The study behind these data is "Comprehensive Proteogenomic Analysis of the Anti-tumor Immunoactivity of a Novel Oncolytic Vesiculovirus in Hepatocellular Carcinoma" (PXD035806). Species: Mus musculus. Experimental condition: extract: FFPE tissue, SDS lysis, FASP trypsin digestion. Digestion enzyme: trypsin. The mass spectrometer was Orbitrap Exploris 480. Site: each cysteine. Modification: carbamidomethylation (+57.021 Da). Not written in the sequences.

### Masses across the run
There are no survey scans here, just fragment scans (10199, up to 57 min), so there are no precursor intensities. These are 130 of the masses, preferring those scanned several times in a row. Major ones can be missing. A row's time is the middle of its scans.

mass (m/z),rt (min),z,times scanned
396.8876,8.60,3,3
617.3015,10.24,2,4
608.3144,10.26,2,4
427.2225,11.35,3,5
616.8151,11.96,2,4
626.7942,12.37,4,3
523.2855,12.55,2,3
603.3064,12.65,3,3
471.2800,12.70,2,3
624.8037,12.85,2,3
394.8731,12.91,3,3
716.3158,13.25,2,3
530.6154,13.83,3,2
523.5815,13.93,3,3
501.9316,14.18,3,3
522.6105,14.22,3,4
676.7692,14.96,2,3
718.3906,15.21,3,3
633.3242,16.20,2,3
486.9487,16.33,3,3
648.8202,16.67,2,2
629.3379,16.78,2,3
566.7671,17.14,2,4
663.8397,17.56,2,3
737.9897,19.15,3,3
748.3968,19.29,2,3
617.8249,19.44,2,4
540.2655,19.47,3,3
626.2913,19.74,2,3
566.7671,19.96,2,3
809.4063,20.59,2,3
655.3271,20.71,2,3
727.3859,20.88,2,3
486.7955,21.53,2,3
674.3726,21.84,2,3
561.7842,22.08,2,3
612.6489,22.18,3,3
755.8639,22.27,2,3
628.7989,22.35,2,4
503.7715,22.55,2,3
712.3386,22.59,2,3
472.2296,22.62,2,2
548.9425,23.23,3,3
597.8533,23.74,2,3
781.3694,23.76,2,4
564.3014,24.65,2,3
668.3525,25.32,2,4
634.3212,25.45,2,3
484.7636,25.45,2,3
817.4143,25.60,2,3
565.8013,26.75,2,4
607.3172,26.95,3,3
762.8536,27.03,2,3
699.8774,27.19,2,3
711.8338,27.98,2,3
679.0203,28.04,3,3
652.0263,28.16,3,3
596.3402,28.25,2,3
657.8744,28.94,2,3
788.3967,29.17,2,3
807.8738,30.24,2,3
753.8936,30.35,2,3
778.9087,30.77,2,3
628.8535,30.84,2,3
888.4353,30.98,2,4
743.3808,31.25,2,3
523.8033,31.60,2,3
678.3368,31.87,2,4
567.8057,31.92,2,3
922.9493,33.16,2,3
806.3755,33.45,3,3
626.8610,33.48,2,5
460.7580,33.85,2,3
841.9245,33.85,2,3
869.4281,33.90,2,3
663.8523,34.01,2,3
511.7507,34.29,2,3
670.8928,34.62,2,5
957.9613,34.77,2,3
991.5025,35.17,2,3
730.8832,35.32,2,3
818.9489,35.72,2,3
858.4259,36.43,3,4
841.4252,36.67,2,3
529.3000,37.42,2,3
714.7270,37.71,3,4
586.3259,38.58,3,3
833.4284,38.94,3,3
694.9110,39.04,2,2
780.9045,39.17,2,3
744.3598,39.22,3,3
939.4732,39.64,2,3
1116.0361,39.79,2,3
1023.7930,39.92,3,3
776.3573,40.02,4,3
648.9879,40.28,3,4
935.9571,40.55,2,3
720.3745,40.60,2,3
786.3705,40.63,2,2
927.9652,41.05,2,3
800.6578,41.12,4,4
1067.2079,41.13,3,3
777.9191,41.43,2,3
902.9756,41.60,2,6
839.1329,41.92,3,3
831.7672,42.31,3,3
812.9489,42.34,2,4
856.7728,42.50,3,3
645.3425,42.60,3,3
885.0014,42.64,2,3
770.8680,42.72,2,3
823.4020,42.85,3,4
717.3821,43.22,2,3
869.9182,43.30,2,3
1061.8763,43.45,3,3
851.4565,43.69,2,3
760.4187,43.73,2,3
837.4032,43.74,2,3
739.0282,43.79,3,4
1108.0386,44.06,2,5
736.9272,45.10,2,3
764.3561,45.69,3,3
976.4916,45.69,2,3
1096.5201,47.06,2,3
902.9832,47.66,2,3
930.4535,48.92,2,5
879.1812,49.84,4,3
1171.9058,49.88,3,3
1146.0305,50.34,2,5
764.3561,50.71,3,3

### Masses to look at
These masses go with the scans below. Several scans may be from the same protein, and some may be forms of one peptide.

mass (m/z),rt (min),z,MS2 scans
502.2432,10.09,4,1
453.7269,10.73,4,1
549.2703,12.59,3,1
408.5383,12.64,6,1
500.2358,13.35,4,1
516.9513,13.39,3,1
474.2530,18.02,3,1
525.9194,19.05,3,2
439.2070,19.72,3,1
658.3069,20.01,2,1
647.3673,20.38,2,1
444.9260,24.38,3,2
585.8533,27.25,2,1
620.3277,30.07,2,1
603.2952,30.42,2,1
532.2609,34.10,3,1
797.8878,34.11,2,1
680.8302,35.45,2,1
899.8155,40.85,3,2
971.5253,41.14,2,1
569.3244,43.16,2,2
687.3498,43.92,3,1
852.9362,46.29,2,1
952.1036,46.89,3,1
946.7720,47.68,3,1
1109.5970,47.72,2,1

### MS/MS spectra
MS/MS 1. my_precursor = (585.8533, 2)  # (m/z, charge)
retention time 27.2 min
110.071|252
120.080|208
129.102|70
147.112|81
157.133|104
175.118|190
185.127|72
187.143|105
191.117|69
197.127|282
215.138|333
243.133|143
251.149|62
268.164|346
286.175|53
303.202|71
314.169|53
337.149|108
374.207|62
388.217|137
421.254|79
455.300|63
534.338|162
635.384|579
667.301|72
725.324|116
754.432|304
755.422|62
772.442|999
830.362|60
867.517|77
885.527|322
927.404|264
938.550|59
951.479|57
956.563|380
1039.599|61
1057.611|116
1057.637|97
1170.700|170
Fragment annotation: 110.071 is imm. H; 120.080 is imm. F; 157.133 is AL-CO internal; 175.118 is y1; 185.127 is AL internal; 187.143 is a2; 197.127 is b2-H2O; 215.138 is b2; 251.149 is LH internal; 268.164 is b3-H2O; 286.175 is b3; 421.254 is y3; 534.338 is y4; 635.384 is y5; 754.432 is y6-H2O; 755.422 is y6-NH3; 772.442 is y6; 867.517 is y7-H2O; 885.527 is y7; 938.550 is y8-H2O; 956.563 is y8; 1039.599 is y9-H2O; 1057.611 is y9; 1170.700 is parent
Best match: LTALHTLFVR
Reliability: 99%
From: Eosinophil peroxidase (Epx, P49290)
Probable second peptide in the scan: LEAMCFDGVK, charge 2, m/z 585.27; its peaks: 147.112 is y1; 243.133 is b2; 303.202 is y3; 314.169 is b3; 725.324 is y6; 927.404 is y8

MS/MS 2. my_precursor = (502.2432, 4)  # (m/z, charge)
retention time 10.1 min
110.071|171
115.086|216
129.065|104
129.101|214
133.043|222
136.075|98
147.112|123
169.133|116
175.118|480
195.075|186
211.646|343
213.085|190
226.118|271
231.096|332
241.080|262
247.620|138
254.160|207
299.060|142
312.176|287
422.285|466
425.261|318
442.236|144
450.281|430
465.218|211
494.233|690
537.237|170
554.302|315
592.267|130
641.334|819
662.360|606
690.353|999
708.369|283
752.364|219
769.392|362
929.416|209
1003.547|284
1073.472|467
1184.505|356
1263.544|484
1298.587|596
Fragment annotation: 110.071 is imm. H; 133.043 is imm. C(cam); 175.118 is y1; 226.118 is PQ internal; 231.096 is a2; 241.080 is b2-H2O; 247.620 is b4-H2O²⁺; 254.160 is PR internal; 312.176 is y2; 425.261 is y3; 450.281 is PRPV internal; 465.218 is y7²⁺; 494.233 is b4-H2O; 537.237 is y9²⁺; 554.302 is y4; 592.267 is b5-NH3; 641.334 is y5; 690.353 is b6-H2O; 708.369 is b6; 752.364 is y6-NH3; 769.392 is y6; 929.416 is y7; 1073.472 is y9; 1184.505 is y10-NH3; 1298.587 is y11
Best match: EEPRPVPQGSCQSELHR
Reliability: 99%
From: Insulin-like growth factor-binding protein 4 (Igfbp4, P47879)

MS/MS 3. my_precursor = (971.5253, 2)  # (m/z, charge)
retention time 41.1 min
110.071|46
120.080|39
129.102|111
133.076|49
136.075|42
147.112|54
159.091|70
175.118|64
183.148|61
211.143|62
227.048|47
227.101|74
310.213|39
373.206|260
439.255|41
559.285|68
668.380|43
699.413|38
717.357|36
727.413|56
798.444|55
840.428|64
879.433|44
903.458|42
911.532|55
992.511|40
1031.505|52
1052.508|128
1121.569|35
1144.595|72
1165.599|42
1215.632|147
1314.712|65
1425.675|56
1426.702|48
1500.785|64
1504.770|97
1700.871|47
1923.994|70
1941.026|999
Fragment annotation: 129.102 is y1-H2O; 147.112 is y1; 159.091 is imm. W; 373.206 is y3; 559.285 is y4; 699.413 is a6; 717.357 is y6; 727.413 is b6; 798.444 is b7; 903.458 is y8; 911.532 is b8; 1031.505 is y9; 1144.595 is y10; 1215.632 is y11; 1314.712 is y12; 1500.785 is y13; 1700.871 is y15
Best match: KLAEWVAIQSVSAWPEK
Reliability: 99%
From: Cytosolic non-specific dipeptidase (Cndp2, Q9D1A2)

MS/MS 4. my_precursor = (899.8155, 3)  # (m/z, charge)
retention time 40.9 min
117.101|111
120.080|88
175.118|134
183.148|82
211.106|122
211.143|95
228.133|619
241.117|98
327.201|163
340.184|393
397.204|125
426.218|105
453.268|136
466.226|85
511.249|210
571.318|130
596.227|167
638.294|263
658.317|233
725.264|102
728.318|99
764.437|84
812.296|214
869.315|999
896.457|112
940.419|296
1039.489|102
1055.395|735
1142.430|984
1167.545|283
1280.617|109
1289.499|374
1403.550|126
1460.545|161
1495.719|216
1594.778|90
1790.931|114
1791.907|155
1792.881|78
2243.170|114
Fragment annotation: 175.118 is y1; 211.106 is b2-NH3; 228.133 is b2; 327.201 is b3; 340.184 is PLE internal; 426.218 is y3; 453.268 is PLEL internal; 638.294 is y5; 940.419 is y8; 1039.489 is y9; 1167.545 is y10; 1280.617 is y11; 1495.719 is y13; 1594.778 is y14; 2243.170 is y20
Best match: VQVQPLELPVVTNIQVSSQPDNHR
Reliability: 99%
From: Interferon-induced 35 kDa protein homolog (Ifi35, Q9D8C4)

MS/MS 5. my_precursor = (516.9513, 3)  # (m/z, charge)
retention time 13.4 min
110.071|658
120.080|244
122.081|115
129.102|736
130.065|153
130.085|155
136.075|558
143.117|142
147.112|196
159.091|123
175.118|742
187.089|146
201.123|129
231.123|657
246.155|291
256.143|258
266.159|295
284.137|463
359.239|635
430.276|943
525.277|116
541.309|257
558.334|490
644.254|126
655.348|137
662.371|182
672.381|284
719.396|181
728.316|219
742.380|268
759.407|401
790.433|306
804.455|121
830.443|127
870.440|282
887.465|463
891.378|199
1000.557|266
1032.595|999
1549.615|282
Fragment annotation: 110.071 is imm. H; 159.091 is imm. W; 175.118 is y1; 246.155 is y2; 256.143 is PW-CO internal; 266.159 is b2; 284.137 is PW internal; 359.239 is y3; 430.276 is y4; 525.277 is PWLGA internal; 541.309 is y5-NH3; 558.334 is y5; 655.348 is y6-NH3; 662.371 is b5; 672.381 is y6; 719.396 is b6; 742.380 is y7-NH3; 759.407 is y7; 790.433 is b7; 830.443 is y8; 870.440 is y9-NH3; 887.465 is y9; 1000.557 is y10
Best match: KHPWLGASNQALAR
Reliability: 99%
From: Eosinophil peroxidase (Epx, P49290)

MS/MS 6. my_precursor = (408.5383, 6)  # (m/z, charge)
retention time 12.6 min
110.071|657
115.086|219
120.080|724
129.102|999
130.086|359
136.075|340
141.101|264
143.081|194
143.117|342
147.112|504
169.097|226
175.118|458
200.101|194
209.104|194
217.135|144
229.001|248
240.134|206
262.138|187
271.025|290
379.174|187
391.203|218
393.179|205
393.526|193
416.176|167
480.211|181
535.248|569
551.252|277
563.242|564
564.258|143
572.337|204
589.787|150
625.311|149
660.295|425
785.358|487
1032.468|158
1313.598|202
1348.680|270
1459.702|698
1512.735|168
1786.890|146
Fragment annotation: 110.071 is imm. H; 115.086 is AA-CO internal; 120.080 is imm. F; 129.102 is y1-H2O; 130.086 is y1-NH3; 141.101 is PA-CO internal; 143.081 is AA internal; 147.112 is y1; 169.097 is PA internal; 200.101 is AQ internal; 209.104 is AH internal; 240.134 is PAA internal; 262.138 is y2; 379.174 is b7²⁺; 393.179 is y3; 393.526 is y10³⁺; 416.176 is b4; 480.211 is y4; 535.248 is a5; 551.252 is y5; 563.242 is b5; 589.787 is y10²⁺; 625.311 is y11²⁺; 660.295 is b6; 785.358 is y7; 1348.680 is y12; 1459.702 is y13-NH3; 1786.890 is y17
Best match: GDKDFPPAAAQVAHQKPHASMDK
Reliability: 99%
From: Death-associated protein 1 (Dap, Q91XC8)

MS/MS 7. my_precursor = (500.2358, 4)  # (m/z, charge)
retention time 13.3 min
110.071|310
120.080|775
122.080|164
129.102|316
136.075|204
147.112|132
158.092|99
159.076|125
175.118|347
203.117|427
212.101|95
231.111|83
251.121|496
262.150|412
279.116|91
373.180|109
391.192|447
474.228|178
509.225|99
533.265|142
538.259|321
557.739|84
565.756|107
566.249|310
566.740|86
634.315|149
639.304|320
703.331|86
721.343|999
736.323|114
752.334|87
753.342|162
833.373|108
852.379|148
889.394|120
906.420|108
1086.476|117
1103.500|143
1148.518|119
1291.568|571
Fragment annotation: 110.071 is imm. H; 120.080 is imm. F; 158.092 is y1-NH3; 175.118 is y1; 212.101 is NP internal; 262.150 is y2; 373.180 is y3-H2O; 391.192 is y3; 509.225 is b8-NH3²⁺; 538.259 is y4; 565.756 is b9-H2O²⁺; 566.249 is b9-NH3²⁺; 639.304 is y5; 736.323 is y6-NH3; 752.334 is b6-NH3; 753.342 is y6; 833.373 is y7-NH3; 889.394 is b7-NH3; 906.420 is b7; 1148.518 is b9
Best match: QFEHLNHQNPNTFESR
Reliability: 99%
From: Nucleobindin-2 (Nucb2, P81117)

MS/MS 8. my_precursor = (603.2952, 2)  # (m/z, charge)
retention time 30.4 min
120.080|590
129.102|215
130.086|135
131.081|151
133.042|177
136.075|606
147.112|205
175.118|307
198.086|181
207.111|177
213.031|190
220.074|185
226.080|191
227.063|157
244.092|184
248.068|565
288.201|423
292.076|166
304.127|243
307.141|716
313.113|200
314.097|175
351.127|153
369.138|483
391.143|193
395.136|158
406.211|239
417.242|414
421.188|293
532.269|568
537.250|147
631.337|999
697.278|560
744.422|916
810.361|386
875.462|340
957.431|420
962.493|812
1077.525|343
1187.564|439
Fragment annotation: 175.118 is y1; 226.080 is b2-H2O; 227.063 is b2-NH3; 244.092 is b2; 288.201 is y2; 313.113 is b3-H2O; 314.097 is b3-NH3; 417.242 is y3; 532.269 is y4; 631.337 is y5; 744.422 is y6; 875.462 is y7; 962.493 is y8; 1077.525 is y9
Best match: QDSMLVDELR
Reliability: 99%
From: Eosinophil peroxidase (Epx, P49290)

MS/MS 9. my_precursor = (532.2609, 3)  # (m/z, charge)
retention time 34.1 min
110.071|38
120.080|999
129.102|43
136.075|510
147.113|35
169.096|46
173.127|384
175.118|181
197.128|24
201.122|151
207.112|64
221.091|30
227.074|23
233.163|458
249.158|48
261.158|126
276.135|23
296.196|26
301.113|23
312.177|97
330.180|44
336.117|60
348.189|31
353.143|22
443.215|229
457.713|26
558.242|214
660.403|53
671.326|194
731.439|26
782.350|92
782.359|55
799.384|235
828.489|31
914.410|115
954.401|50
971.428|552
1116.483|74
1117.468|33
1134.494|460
Fragment annotation: 110.071 is imm. H; 120.080 is imm. F; 136.075 is imm. Y; 173.127 is LS-CO internal; 175.118 is y1; 201.122 is LS internal; 221.091 is YG internal; 233.163 is a2; 261.158 is b2; 301.113 is GDQ internal; 312.177 is y2; 330.180 is b3-H2O; 336.117 is YGD internal; 348.189 is b3; 443.215 is y3; 457.713 is y7²⁺; 558.242 is y4; 671.326 is y5; 782.359 is y6-NH3; 799.384 is y6; 914.410 is y7; 954.401 is y8-NH3; 971.428 is y8; 1116.483 is y9-H2O; 1117.468 is y9-NH3; 1134.494 is y9
Best match: FLSLYGDQLDMHR
Reliability: 99%
From: Isochorismatase domain-containing protein 1 (Isoc1, Q91V64)

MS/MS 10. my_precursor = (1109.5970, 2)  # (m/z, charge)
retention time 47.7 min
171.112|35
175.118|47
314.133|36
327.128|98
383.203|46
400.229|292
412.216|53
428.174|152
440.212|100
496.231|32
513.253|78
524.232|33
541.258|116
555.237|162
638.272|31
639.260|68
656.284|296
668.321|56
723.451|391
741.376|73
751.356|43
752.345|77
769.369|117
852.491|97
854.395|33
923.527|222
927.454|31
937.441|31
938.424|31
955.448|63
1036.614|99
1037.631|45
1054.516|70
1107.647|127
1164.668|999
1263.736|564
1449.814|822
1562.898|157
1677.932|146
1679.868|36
Fragment annotation: 171.112 is a2; 175.118 is y1; 314.133 is b3; 327.128 is PDN internal; 383.203 is y4-NH3; 400.229 is y4; 428.174 is b4; 440.212 is PDNI internal; 524.232 is b5-NH3; 541.258 is b5; 555.237 is PDNID internal; 638.272 is b6-H2O; 639.260 is b6-NH3; 656.284 is b6; 668.321 is PDNIDI internal; 723.451 is y7; 741.376 is a7; 751.356 is b7-H2O; 752.345 is b7-NH3; 769.369 is b7; 852.491 is y8; 923.527 is y9; 927.454 is a8; 937.441 is b8-H2O; 938.424 is b8-NH3; 955.448 is b8; 1036.614 is y10; 1054.516 is b9; 1107.647 is y11; 1164.668 is y12; 1263.736 is y13; 1449.814 is y14; 1562.898 is y15; 1677.932 is y16
Best match: TPDNIDIWVGAIAEPLLPGAR
Reliability: 99%
From: Eosinophil peroxidase (Epx, P49290)

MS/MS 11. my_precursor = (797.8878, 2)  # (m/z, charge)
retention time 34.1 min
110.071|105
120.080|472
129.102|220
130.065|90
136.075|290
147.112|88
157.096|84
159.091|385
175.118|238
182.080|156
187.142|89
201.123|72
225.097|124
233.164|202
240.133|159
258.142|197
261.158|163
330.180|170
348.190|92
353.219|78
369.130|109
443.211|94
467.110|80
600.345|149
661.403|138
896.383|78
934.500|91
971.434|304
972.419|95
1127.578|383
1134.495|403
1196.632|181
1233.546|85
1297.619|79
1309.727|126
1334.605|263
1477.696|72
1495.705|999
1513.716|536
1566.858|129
Same neutral mass as scan 9, at another charge and at about the same time. Shared peaks include scan 9's b2, b3, y1, y3, y8 and y9.
Fragment annotation: 110.071 is imm. H; 120.080 is imm. F; 136.075 is imm. Y; 175.118 is y1; 233.164 is a2; 261.158 is b2; 330.180 is b3-H2O; 348.190 is b3; 443.211 is y3; 971.434 is y8; 1134.495 is y9; 1334.605 is y11
Best match: FLSLYGDQLDMHR
Reliability: 99%
From: Isochorismatase domain-containing protein 1 (Isoc1, Q91V64)

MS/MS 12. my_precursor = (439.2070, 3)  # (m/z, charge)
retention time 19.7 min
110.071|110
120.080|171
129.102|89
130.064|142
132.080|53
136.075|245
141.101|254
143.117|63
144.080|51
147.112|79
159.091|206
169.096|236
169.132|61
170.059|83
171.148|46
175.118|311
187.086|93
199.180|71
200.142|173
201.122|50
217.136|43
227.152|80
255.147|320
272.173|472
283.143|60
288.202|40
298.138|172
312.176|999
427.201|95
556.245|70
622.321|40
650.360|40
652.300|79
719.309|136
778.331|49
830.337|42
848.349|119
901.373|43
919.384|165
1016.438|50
Fragment annotation: 110.071 is imm. H; 136.075 is imm. Y; 141.101 is PA-CO internal; 159.091 is imm. W; 169.096 is PA internal; 175.118 is y1; 272.173 is a2; 298.138 is PAE internal; 312.176 is y2; 427.201 is y3; 556.245 is y4; 719.309 is y5; 830.337 is y6-H2O; 848.349 is y6; 901.373 is y7-H2O; 919.384 is y7; 1016.438 is y8
Best match: WLPAEYEDHR
Reliability: 99%
From: Eosinophil peroxidase (Epx, P49290)

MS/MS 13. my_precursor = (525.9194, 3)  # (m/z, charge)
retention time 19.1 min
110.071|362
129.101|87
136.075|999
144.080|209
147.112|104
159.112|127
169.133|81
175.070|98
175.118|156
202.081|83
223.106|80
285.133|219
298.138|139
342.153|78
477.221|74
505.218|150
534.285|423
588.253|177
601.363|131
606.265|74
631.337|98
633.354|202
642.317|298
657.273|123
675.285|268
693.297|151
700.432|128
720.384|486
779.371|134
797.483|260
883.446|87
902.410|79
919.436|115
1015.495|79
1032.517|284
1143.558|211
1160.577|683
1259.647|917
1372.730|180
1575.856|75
Fragment annotation: 110.071 is imm. H; 129.101 is y1-H2O; 136.075 is imm. Y; 147.112 is y1; 202.081 is SN internal; 285.133 is b2; 342.153 is b3; 477.221 is a4; 505.218 is b4; 534.285 is y5; 588.253 is b5-H2O; 606.265 is b5; 633.354 is y6; 657.273 is b12-NH3²⁺; 675.285 is b6-H2O; 693.297 is b6; 720.384 is y7; 883.446 is y8
Best match: HFGYTSYSVSNSVK
Reliability: 99%
From: Cathepsin B (Ctsb, P10605)
Probable second peptide in the scan: RLEAGDHPVELLAR, charge 3, m/z 525.96; its peaks: 175.118 is y1; 601.363 is y5; 642.317 is b6; 700.432 is y6; 779.371 is b7; 797.483 is y7

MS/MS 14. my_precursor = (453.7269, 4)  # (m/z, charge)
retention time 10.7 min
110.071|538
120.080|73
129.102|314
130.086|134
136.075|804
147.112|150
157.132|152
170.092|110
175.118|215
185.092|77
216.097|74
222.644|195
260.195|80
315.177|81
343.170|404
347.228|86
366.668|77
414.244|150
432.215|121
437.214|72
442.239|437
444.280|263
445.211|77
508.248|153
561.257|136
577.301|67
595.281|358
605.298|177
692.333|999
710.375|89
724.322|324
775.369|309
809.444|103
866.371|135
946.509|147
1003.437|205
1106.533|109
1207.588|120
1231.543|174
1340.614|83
Fragment annotation: 110.071 is imm. H; 129.102 is y1-H2O; 130.086 is y1-NH3; 136.075 is imm. Y; 147.112 is y1; 185.092 is PS internal; 222.644 is y4²⁺; 260.195 is y2; 315.177 is a3; 343.170 is b3; 347.228 is y3; 414.244 is a4; 442.239 is b4; 444.280 is y4; 595.281 is y10-H2O²⁺; 605.298 is b5; 710.375 is y6; 724.322 is b12-H2O²⁺; 809.444 is y7; 866.371 is b7; 946.509 is y8; 1003.437 is b8; 1106.533 is y9; 1207.588 is y10; 1231.543 is b10
Best match: RGEVYTCHVEHPSLK
Reliability: 99%
From: H-2 class II histocompatibility antigen, A beta chain (H2-Ab1, P14483) (or a close relative)

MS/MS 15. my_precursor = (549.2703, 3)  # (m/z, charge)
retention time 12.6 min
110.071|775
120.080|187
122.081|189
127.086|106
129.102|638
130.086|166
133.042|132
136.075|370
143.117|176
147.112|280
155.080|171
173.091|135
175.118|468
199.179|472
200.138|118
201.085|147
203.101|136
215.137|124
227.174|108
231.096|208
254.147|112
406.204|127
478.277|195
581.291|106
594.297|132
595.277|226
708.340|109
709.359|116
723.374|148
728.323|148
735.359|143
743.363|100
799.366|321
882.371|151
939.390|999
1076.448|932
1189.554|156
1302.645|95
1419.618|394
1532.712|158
Fragment annotation: 110.071 is imm. H; 133.042 is imm. C(cam); 175.118 is y1; 199.179 is a2; 203.101 is TE-CO internal; 215.137 is LT internal; 227.174 is b2; 231.096 is TE internal; 406.204 is y4; 595.277 is y12²⁺; 882.371 is y9; 939.390 is y10; 1076.448 is y11; 1189.554 is y12; 1419.618 is y14; 1532.712 is y15
Best match: LLTEIHGGACSTSSGR
Reliability: 99%
From: Ubiquitin-conjugating enzyme E2 S (Ube2s, Q921J4)

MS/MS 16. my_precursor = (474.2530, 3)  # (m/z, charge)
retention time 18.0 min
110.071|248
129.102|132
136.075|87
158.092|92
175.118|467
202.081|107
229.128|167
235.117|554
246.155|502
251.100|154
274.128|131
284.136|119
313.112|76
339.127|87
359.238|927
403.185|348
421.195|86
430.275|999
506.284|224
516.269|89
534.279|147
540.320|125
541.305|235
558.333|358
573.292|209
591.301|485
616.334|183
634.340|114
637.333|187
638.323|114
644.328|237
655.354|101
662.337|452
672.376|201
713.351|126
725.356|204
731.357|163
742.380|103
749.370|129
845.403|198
Relative to scan 5, the neutral mass is about 128.09 Da lighter. Shared peaks include scan 5's y1, y2, y3, y4, y5 and y6. Moved by the same mass: that scan's b5 to 534.279 (b4 here), b6 to 591.301 (b5 here), b7 to 662.337 (b6 here).
Fragment annotation: 110.071 is imm. H; 158.092 is y1-NH3; 175.118 is y1; 202.081 is SN internal; 229.128 is y2-NH3; 235.117 is b2; 246.155 is y2; 284.136 is PW internal; 359.238 is y3; 403.185 is b3-H2O; 421.195 is b3; 430.275 is y4; 506.284 is a4; 516.269 is b4-H2O; 534.279 is b4; 541.305 is y5-NH3; 558.333 is y5; 573.292 is b5-H2O; 591.301 is b5; 634.340 is a6; 644.328 is b6-H2O; 655.354 is y6-NH3; 662.337 is b6; 672.376 is y6; 731.357 is b7-H2O; 742.380 is y7-NH3; 749.370 is b7; 845.403 is b8-H2O
Best match: HPWLGASNQALAR
Reliability: 99%
From: Eosinophil peroxidase (Epx, P49290)

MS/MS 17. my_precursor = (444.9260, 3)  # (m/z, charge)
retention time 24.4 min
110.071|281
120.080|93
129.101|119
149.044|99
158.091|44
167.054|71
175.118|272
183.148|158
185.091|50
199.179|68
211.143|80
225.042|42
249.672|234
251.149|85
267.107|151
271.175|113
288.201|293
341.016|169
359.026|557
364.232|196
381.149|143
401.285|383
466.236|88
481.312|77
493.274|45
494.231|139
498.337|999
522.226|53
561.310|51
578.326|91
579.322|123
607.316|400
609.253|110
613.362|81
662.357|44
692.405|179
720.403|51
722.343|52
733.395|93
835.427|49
Fragment annotation: 110.071 is imm. H; 158.091 is y1-NH3; 175.118 is y1; 183.148 is PI-CO internal; 199.179 is a2; 211.143 is PI internal; 249.672 is y4²⁺; 251.149 is IH internal; 267.107 is HE internal; 271.175 is y2-NH3; 288.201 is y2; 364.232 is b3; 381.149 is HEGG internal; 401.285 is y3; 481.312 is y4-NH3; 493.274 is b4; 498.337 is y4; 579.322 is a6; 607.316 is b6; 613.362 is y5; 692.405 is a7; 720.403 is b7; 835.427 is b8
Best match: IIHEGGIDPILR
Reliability: 99%
From: Eosinophil peroxidase (Epx, P49290)

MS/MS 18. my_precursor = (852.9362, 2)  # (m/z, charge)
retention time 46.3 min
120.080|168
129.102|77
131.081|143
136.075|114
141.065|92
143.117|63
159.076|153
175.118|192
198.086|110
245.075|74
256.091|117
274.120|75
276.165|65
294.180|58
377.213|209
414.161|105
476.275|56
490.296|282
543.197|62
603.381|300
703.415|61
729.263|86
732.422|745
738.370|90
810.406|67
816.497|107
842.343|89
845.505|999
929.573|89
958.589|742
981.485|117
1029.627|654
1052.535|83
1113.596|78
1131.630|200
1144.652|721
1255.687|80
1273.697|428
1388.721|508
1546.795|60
Fragment annotation: 131.081 is a2; 141.065 is b2-H2O; 159.076 is b2; 175.118 is y1; 198.086 is b3-H2O; 245.075 is DE internal; 276.165 is y2; 377.213 is y3; 414.161 is b5-H2O; 490.296 is y4; 543.197 is b6-H2O; 603.381 is y5; 729.263 is b8-H2O; 732.422 is y6; 842.343 is b9-H2O; 845.505 is y7; 958.589 is y8; 1029.627 is y9; 1144.652 is y10; 1255.687 is y11-H2O; 1273.697 is y11; 1388.721 is y12; 1546.795 is y14
Best match: GTGTDEDALIEILTTR
Reliability: 99%
From: Annexin A3 (Anxa3, O35639)

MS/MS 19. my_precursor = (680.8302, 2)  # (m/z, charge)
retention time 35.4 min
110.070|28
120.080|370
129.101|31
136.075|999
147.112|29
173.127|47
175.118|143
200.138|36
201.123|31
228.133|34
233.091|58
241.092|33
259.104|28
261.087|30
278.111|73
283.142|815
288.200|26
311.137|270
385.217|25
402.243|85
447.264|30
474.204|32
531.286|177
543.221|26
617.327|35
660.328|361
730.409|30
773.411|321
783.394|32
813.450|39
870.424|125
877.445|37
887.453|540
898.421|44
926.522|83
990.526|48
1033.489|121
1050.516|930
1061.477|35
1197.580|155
Fragment annotation: 120.080 is imm. F; 136.075 is imm. Y; 175.118 is y1; 200.138 is NL-CO internal; 228.133 is NL internal; 278.111 is YN internal; 283.142 is a2; 288.200 is y2; 311.137 is b2; 385.217 is y3-NH3; 402.243 is y3; 474.204 is b3; 531.286 is y4; 660.328 is y5; 773.411 is y6; 870.424 is y7-NH3; 887.453 is y7; 1033.489 is y8-NH3; 1050.516 is y8; 1197.580 is y9
Best match: YFYNLEENLR
Reliability: 99%
From: H-2 class II histocompatibility antigen, I-A beta chain (H2-Eb1, P18468) (or a close relative)

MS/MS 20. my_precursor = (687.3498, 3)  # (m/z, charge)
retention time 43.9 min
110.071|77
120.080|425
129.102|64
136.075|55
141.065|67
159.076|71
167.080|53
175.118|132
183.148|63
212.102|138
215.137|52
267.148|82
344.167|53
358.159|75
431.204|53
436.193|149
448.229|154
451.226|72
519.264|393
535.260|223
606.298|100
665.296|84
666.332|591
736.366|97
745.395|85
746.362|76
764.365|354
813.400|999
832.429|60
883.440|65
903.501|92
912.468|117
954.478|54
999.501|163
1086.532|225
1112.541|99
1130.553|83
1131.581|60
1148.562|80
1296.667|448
Fragment annotation: 110.071 is imm. H; 120.080 is imm. F; 141.065 is b2-H2O; 159.076 is b2; 175.118 is y1; 212.102 is b3-H2O; 344.167 is y2-NH3; 431.204 is y3-NH3; 436.193 is PNSH internal; 448.229 is y3; 519.264 is y4; 535.260 is y9-NH3²⁺; 665.296 is b7; 666.332 is y5; 736.366 is a8; 764.365 is b8; 813.400 is y6; 912.468 is y7; 999.501 is y8; 1086.532 is y9; 1130.553 is b12-H2O; 1148.562 is b12; 1296.667 is y11
Best match: ASAPNSHVPLSSVFFASWR
Reliability: 99%
From: Eosinophil peroxidase (Epx, P49290)

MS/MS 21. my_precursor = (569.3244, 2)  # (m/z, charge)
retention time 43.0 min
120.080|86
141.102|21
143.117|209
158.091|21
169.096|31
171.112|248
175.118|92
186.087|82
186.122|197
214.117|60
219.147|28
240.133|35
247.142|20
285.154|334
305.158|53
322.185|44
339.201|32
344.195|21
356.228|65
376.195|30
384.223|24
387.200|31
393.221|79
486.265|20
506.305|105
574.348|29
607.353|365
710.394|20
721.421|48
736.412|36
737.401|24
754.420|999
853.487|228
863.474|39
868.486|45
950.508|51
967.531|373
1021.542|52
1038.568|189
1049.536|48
Fragment annotation: 120.080 is imm. F; 143.117 is a2; 158.091 is y1-NH3; 171.112 is b2; 175.118 is y1; 186.087 is AN internal; 186.122 is NV-CO internal; 214.117 is NV internal; 219.147 is VF-CO internal; 247.142 is VF internal; 285.154 is b3; 305.158 is y2-NH3; 322.185 is y2; 356.228 is a4; 376.195 is y3-NH3; 384.223 is b4; 393.221 is y3; 506.305 is y4; 607.353 is y5; 736.412 is y6-H2O; 737.401 is y6-NH3; 754.420 is y6; 853.487 is y7; 950.508 is y8-NH3; 967.531 is y8; 1021.542 is y9-NH3; 1038.568 is y9
Best match: VANVFTLAFR
Reliability: 99%
From: Eosinophil peroxidase (Epx, P49290)

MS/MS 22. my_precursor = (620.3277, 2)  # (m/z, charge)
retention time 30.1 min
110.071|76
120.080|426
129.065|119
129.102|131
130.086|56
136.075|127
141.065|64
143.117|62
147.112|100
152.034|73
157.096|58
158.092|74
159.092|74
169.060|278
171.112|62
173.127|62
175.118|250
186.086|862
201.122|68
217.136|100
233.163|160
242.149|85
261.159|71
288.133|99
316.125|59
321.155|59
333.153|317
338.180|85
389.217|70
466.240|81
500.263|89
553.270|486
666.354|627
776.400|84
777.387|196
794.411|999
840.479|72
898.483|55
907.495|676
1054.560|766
Fragment annotation: 120.080 is imm. F; 136.075 is imm. Y; 158.092 is a2; 169.060 is b2-NH3; 173.127 is LS-CO internal; 175.118 is y1; 186.086 is b2; 201.122 is LS internal; 233.163 is FL-CO internal; 242.149 is LQ internal; 261.159 is FL internal; 316.125 is b3-NH3; 321.155 is y2-NH3; 333.153 is b3; 338.180 is y2; 389.217 is QFL internal; 466.240 is y3; 553.270 is y4; 666.354 is y5; 776.400 is y6-H2O; 777.387 is y6-NH3; 794.411 is y6; 907.495 is y7; 1054.560 is y8
Best match: GQFLQLSQYR
Reliability: 99%
From: GDH/6PGL endoplasmic bifunctional protein (H6pd, Q8CFX1)

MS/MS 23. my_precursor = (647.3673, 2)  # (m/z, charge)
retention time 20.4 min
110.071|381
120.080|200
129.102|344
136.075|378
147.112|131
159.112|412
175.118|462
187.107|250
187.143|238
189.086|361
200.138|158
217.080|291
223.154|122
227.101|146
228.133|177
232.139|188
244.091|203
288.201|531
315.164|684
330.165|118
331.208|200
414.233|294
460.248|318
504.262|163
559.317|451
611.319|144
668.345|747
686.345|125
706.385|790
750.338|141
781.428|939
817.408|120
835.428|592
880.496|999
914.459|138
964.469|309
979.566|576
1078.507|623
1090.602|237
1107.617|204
Fragment annotation: 110.071 is imm. H; 159.112 is a2; 175.118 is y1; 187.107 is b2; 200.138 is VQ-CO internal; 228.133 is VQ internal; 288.201 is y2; 315.164 is b3; 414.233 is b4; 611.319 is y5; 668.345 is y6; 781.428 is y7; 880.496 is y8; 979.566 is y9; 1090.602 is y10-NH3; 1107.617 is y10
Best match: SVQVVLGAHDLR
Reliability: 99%
From: Neutrophil elastase (Elane, Q3UP87)

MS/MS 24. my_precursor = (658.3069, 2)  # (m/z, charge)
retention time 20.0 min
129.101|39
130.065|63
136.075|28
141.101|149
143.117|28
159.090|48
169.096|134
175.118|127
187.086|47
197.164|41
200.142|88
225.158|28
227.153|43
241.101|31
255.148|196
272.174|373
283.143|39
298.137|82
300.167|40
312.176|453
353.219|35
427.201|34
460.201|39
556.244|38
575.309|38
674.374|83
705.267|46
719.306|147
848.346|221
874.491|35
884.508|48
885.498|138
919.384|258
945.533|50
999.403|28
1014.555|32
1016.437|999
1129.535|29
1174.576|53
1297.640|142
Same neutral mass as scan 12, in a different charge state and at about the same time. Shared peaks include that scan's y1, y2, y3, y4, y5, y6, y7 and y8.
Fragment annotation: 136.075 is imm. Y; 141.101 is PA-CO internal; 159.090 is imm. W; 169.096 is PA internal; 175.118 is y1; 272.174 is a2; 298.137 is PAE internal; 300.167 is b2; 312.176 is y2; 427.201 is y3; 556.244 is y4; 705.267 is PAEYED internal; 719.306 is y5; 848.346 is y6; 919.384 is y7; 999.403 is y8-NH3; 1016.437 is y8
Best match: WLPAEYEDHR
Reliability: 99%
From: Eosinophil peroxidase (Epx, P49290)

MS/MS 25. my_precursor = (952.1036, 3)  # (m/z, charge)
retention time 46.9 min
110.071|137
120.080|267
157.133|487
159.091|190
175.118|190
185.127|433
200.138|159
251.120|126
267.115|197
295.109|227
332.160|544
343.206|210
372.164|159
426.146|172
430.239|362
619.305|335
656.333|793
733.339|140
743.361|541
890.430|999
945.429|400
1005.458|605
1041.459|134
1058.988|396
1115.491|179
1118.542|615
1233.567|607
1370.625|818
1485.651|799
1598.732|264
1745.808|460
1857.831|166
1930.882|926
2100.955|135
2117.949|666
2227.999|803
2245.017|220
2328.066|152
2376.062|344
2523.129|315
Fragment annotation: 110.071 is imm. H; 120.080 is imm. F; 157.133 is a2; 159.091 is imm. W; 175.118 is y1; 185.127 is b2; 267.115 is M[+15.9949]F-CO internal; 295.109 is M[+15.9949]F internal; 332.160 is b3; 343.206 is y3; 372.164 is QWG internal; 426.146 is M[+15.9949]FM internal; 430.239 is y4; 656.333 is y6; 743.361 is y7; 890.430 is y8; 1005.458 is y9; 1058.988 is y18²⁺; 1118.542 is y10; 1233.567 is y11; 1370.625 is y12; 1485.651 is y13; 1598.732 is y14; 1745.808 is y15; 1930.882 is y17; 2227.999 is y19-NH3; 2245.017 is y19; 2376.062 is y20; 2523.129 is y21
Best match: ALM[+15.9949]FMQWGQFIDHDLDFSPESPAR
Reliability: 95%
From: Eosinophil peroxidase (Epx, P49290)

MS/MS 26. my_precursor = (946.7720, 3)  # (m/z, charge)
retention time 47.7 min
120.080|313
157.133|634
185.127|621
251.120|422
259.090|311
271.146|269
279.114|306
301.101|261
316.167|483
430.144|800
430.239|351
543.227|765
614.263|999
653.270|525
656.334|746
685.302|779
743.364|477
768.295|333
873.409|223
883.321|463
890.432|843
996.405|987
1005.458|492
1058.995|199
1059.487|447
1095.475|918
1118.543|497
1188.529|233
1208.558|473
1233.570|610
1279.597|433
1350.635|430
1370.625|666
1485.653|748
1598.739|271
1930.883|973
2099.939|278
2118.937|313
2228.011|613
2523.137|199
Relative to scan 25, the neutral mass is about 15.99 Da lighter. Shared peaks include scan 25's y9, y10, y11, y12, y13, y14, y17 and y21. Shifted by that mass: scan 25's b3 to 316.167.
Fragment annotation: 120.080 is imm. F; 157.133 is a2; 185.127 is b2; 251.120 is MF-CO internal; 279.114 is MF internal; 316.167 is b3; 430.239 is y4; 656.334 is y6; 743.364 is y7; 873.409 is y15²⁺; 890.432 is y8; 1005.458 is y9; 1118.543 is y10; 1188.529 is y20²⁺; 1233.570 is y11; 1370.625 is y12; 1485.653 is y13; 1598.739 is y14; 1930.883 is y17; 2099.939 is y18-NH3; 2228.011 is y19-NH3; 2523.137 is y21
Best match: ALMFMQWGQFIDHDLDFSPESPAR
Reliability: 99%
From: Eosinophil peroxidase (Epx, P49290)

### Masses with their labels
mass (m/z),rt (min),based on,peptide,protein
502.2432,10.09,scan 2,EEPRPVPQGSCQSELHR,Igfbp4
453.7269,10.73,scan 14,RGEVYTCHVEHPSLK,H2-Ab1 (or a close relative)
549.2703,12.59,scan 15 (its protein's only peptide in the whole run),LLTEIHGGACSTSSGR,Ube2s (rests on one peptide)
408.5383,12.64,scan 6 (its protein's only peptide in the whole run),GDKDFPPAAAQVAHQKPHASMDK,Dap (rests on one peptide)
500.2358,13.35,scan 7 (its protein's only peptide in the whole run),QFEHLNHQNPNTFESR,Nucb2 (rests on one peptide)
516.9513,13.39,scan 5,KHPWLGASNQALAR,Epx
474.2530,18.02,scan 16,HPWLGASNQALAR,Epx
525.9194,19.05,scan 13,HFGYTSYSVSNSVK,Ctsb
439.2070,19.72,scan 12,WLPAEYEDHR,Epx
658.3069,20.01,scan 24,WLPAEYEDHR,Epx
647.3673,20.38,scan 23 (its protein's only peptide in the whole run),SVQVVLGAHDLR,Elane (rests on one peptide)
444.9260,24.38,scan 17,IIHEGGIDPILR,Epx
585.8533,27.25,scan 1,LTALHTLFVR,Epx
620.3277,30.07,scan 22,GQFLQLSQYR,H6pd
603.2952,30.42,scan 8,QDSMLVDELR,Epx
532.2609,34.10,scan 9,FLSLYGDQLDMHR,Isoc1
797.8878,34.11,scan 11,FLSLYGDQLDMHR,Isoc1
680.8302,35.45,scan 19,YFYNLEENLR,H2-Eb1 (or a close relative)
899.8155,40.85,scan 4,VQVQPLELPVVTNIQVSSQPDNHR,Ifi35
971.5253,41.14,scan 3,KLAEWVAIQSVSAWPEK,Cndp2
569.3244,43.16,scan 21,VANVFTLAFR,Epx
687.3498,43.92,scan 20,ASAPNSHVPLSSVFFASWR,Epx
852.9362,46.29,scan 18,GTGTDEDALIEILTTR,Anxa3
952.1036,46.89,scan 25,ALM[+15.9949]FMQWGQFIDHDLDFSPESPAR,Epx
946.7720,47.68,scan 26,ALMFMQWGQFIDHDLDFSPESPAR,Epx
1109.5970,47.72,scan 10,TPDNIDIWVGAIAEPLLPGAR,Epx

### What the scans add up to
- Scans 1, 5, 8, 10, 12, 16, 17, 20, 21, 24, 25 and 26: 10 peptides of Eosinophil peroxidase (Epx, P49290). These scans cover residues 157-180, 222-245, 385-394, 463-472, 491-521, 533-542 and 609-629 of its 716 residues.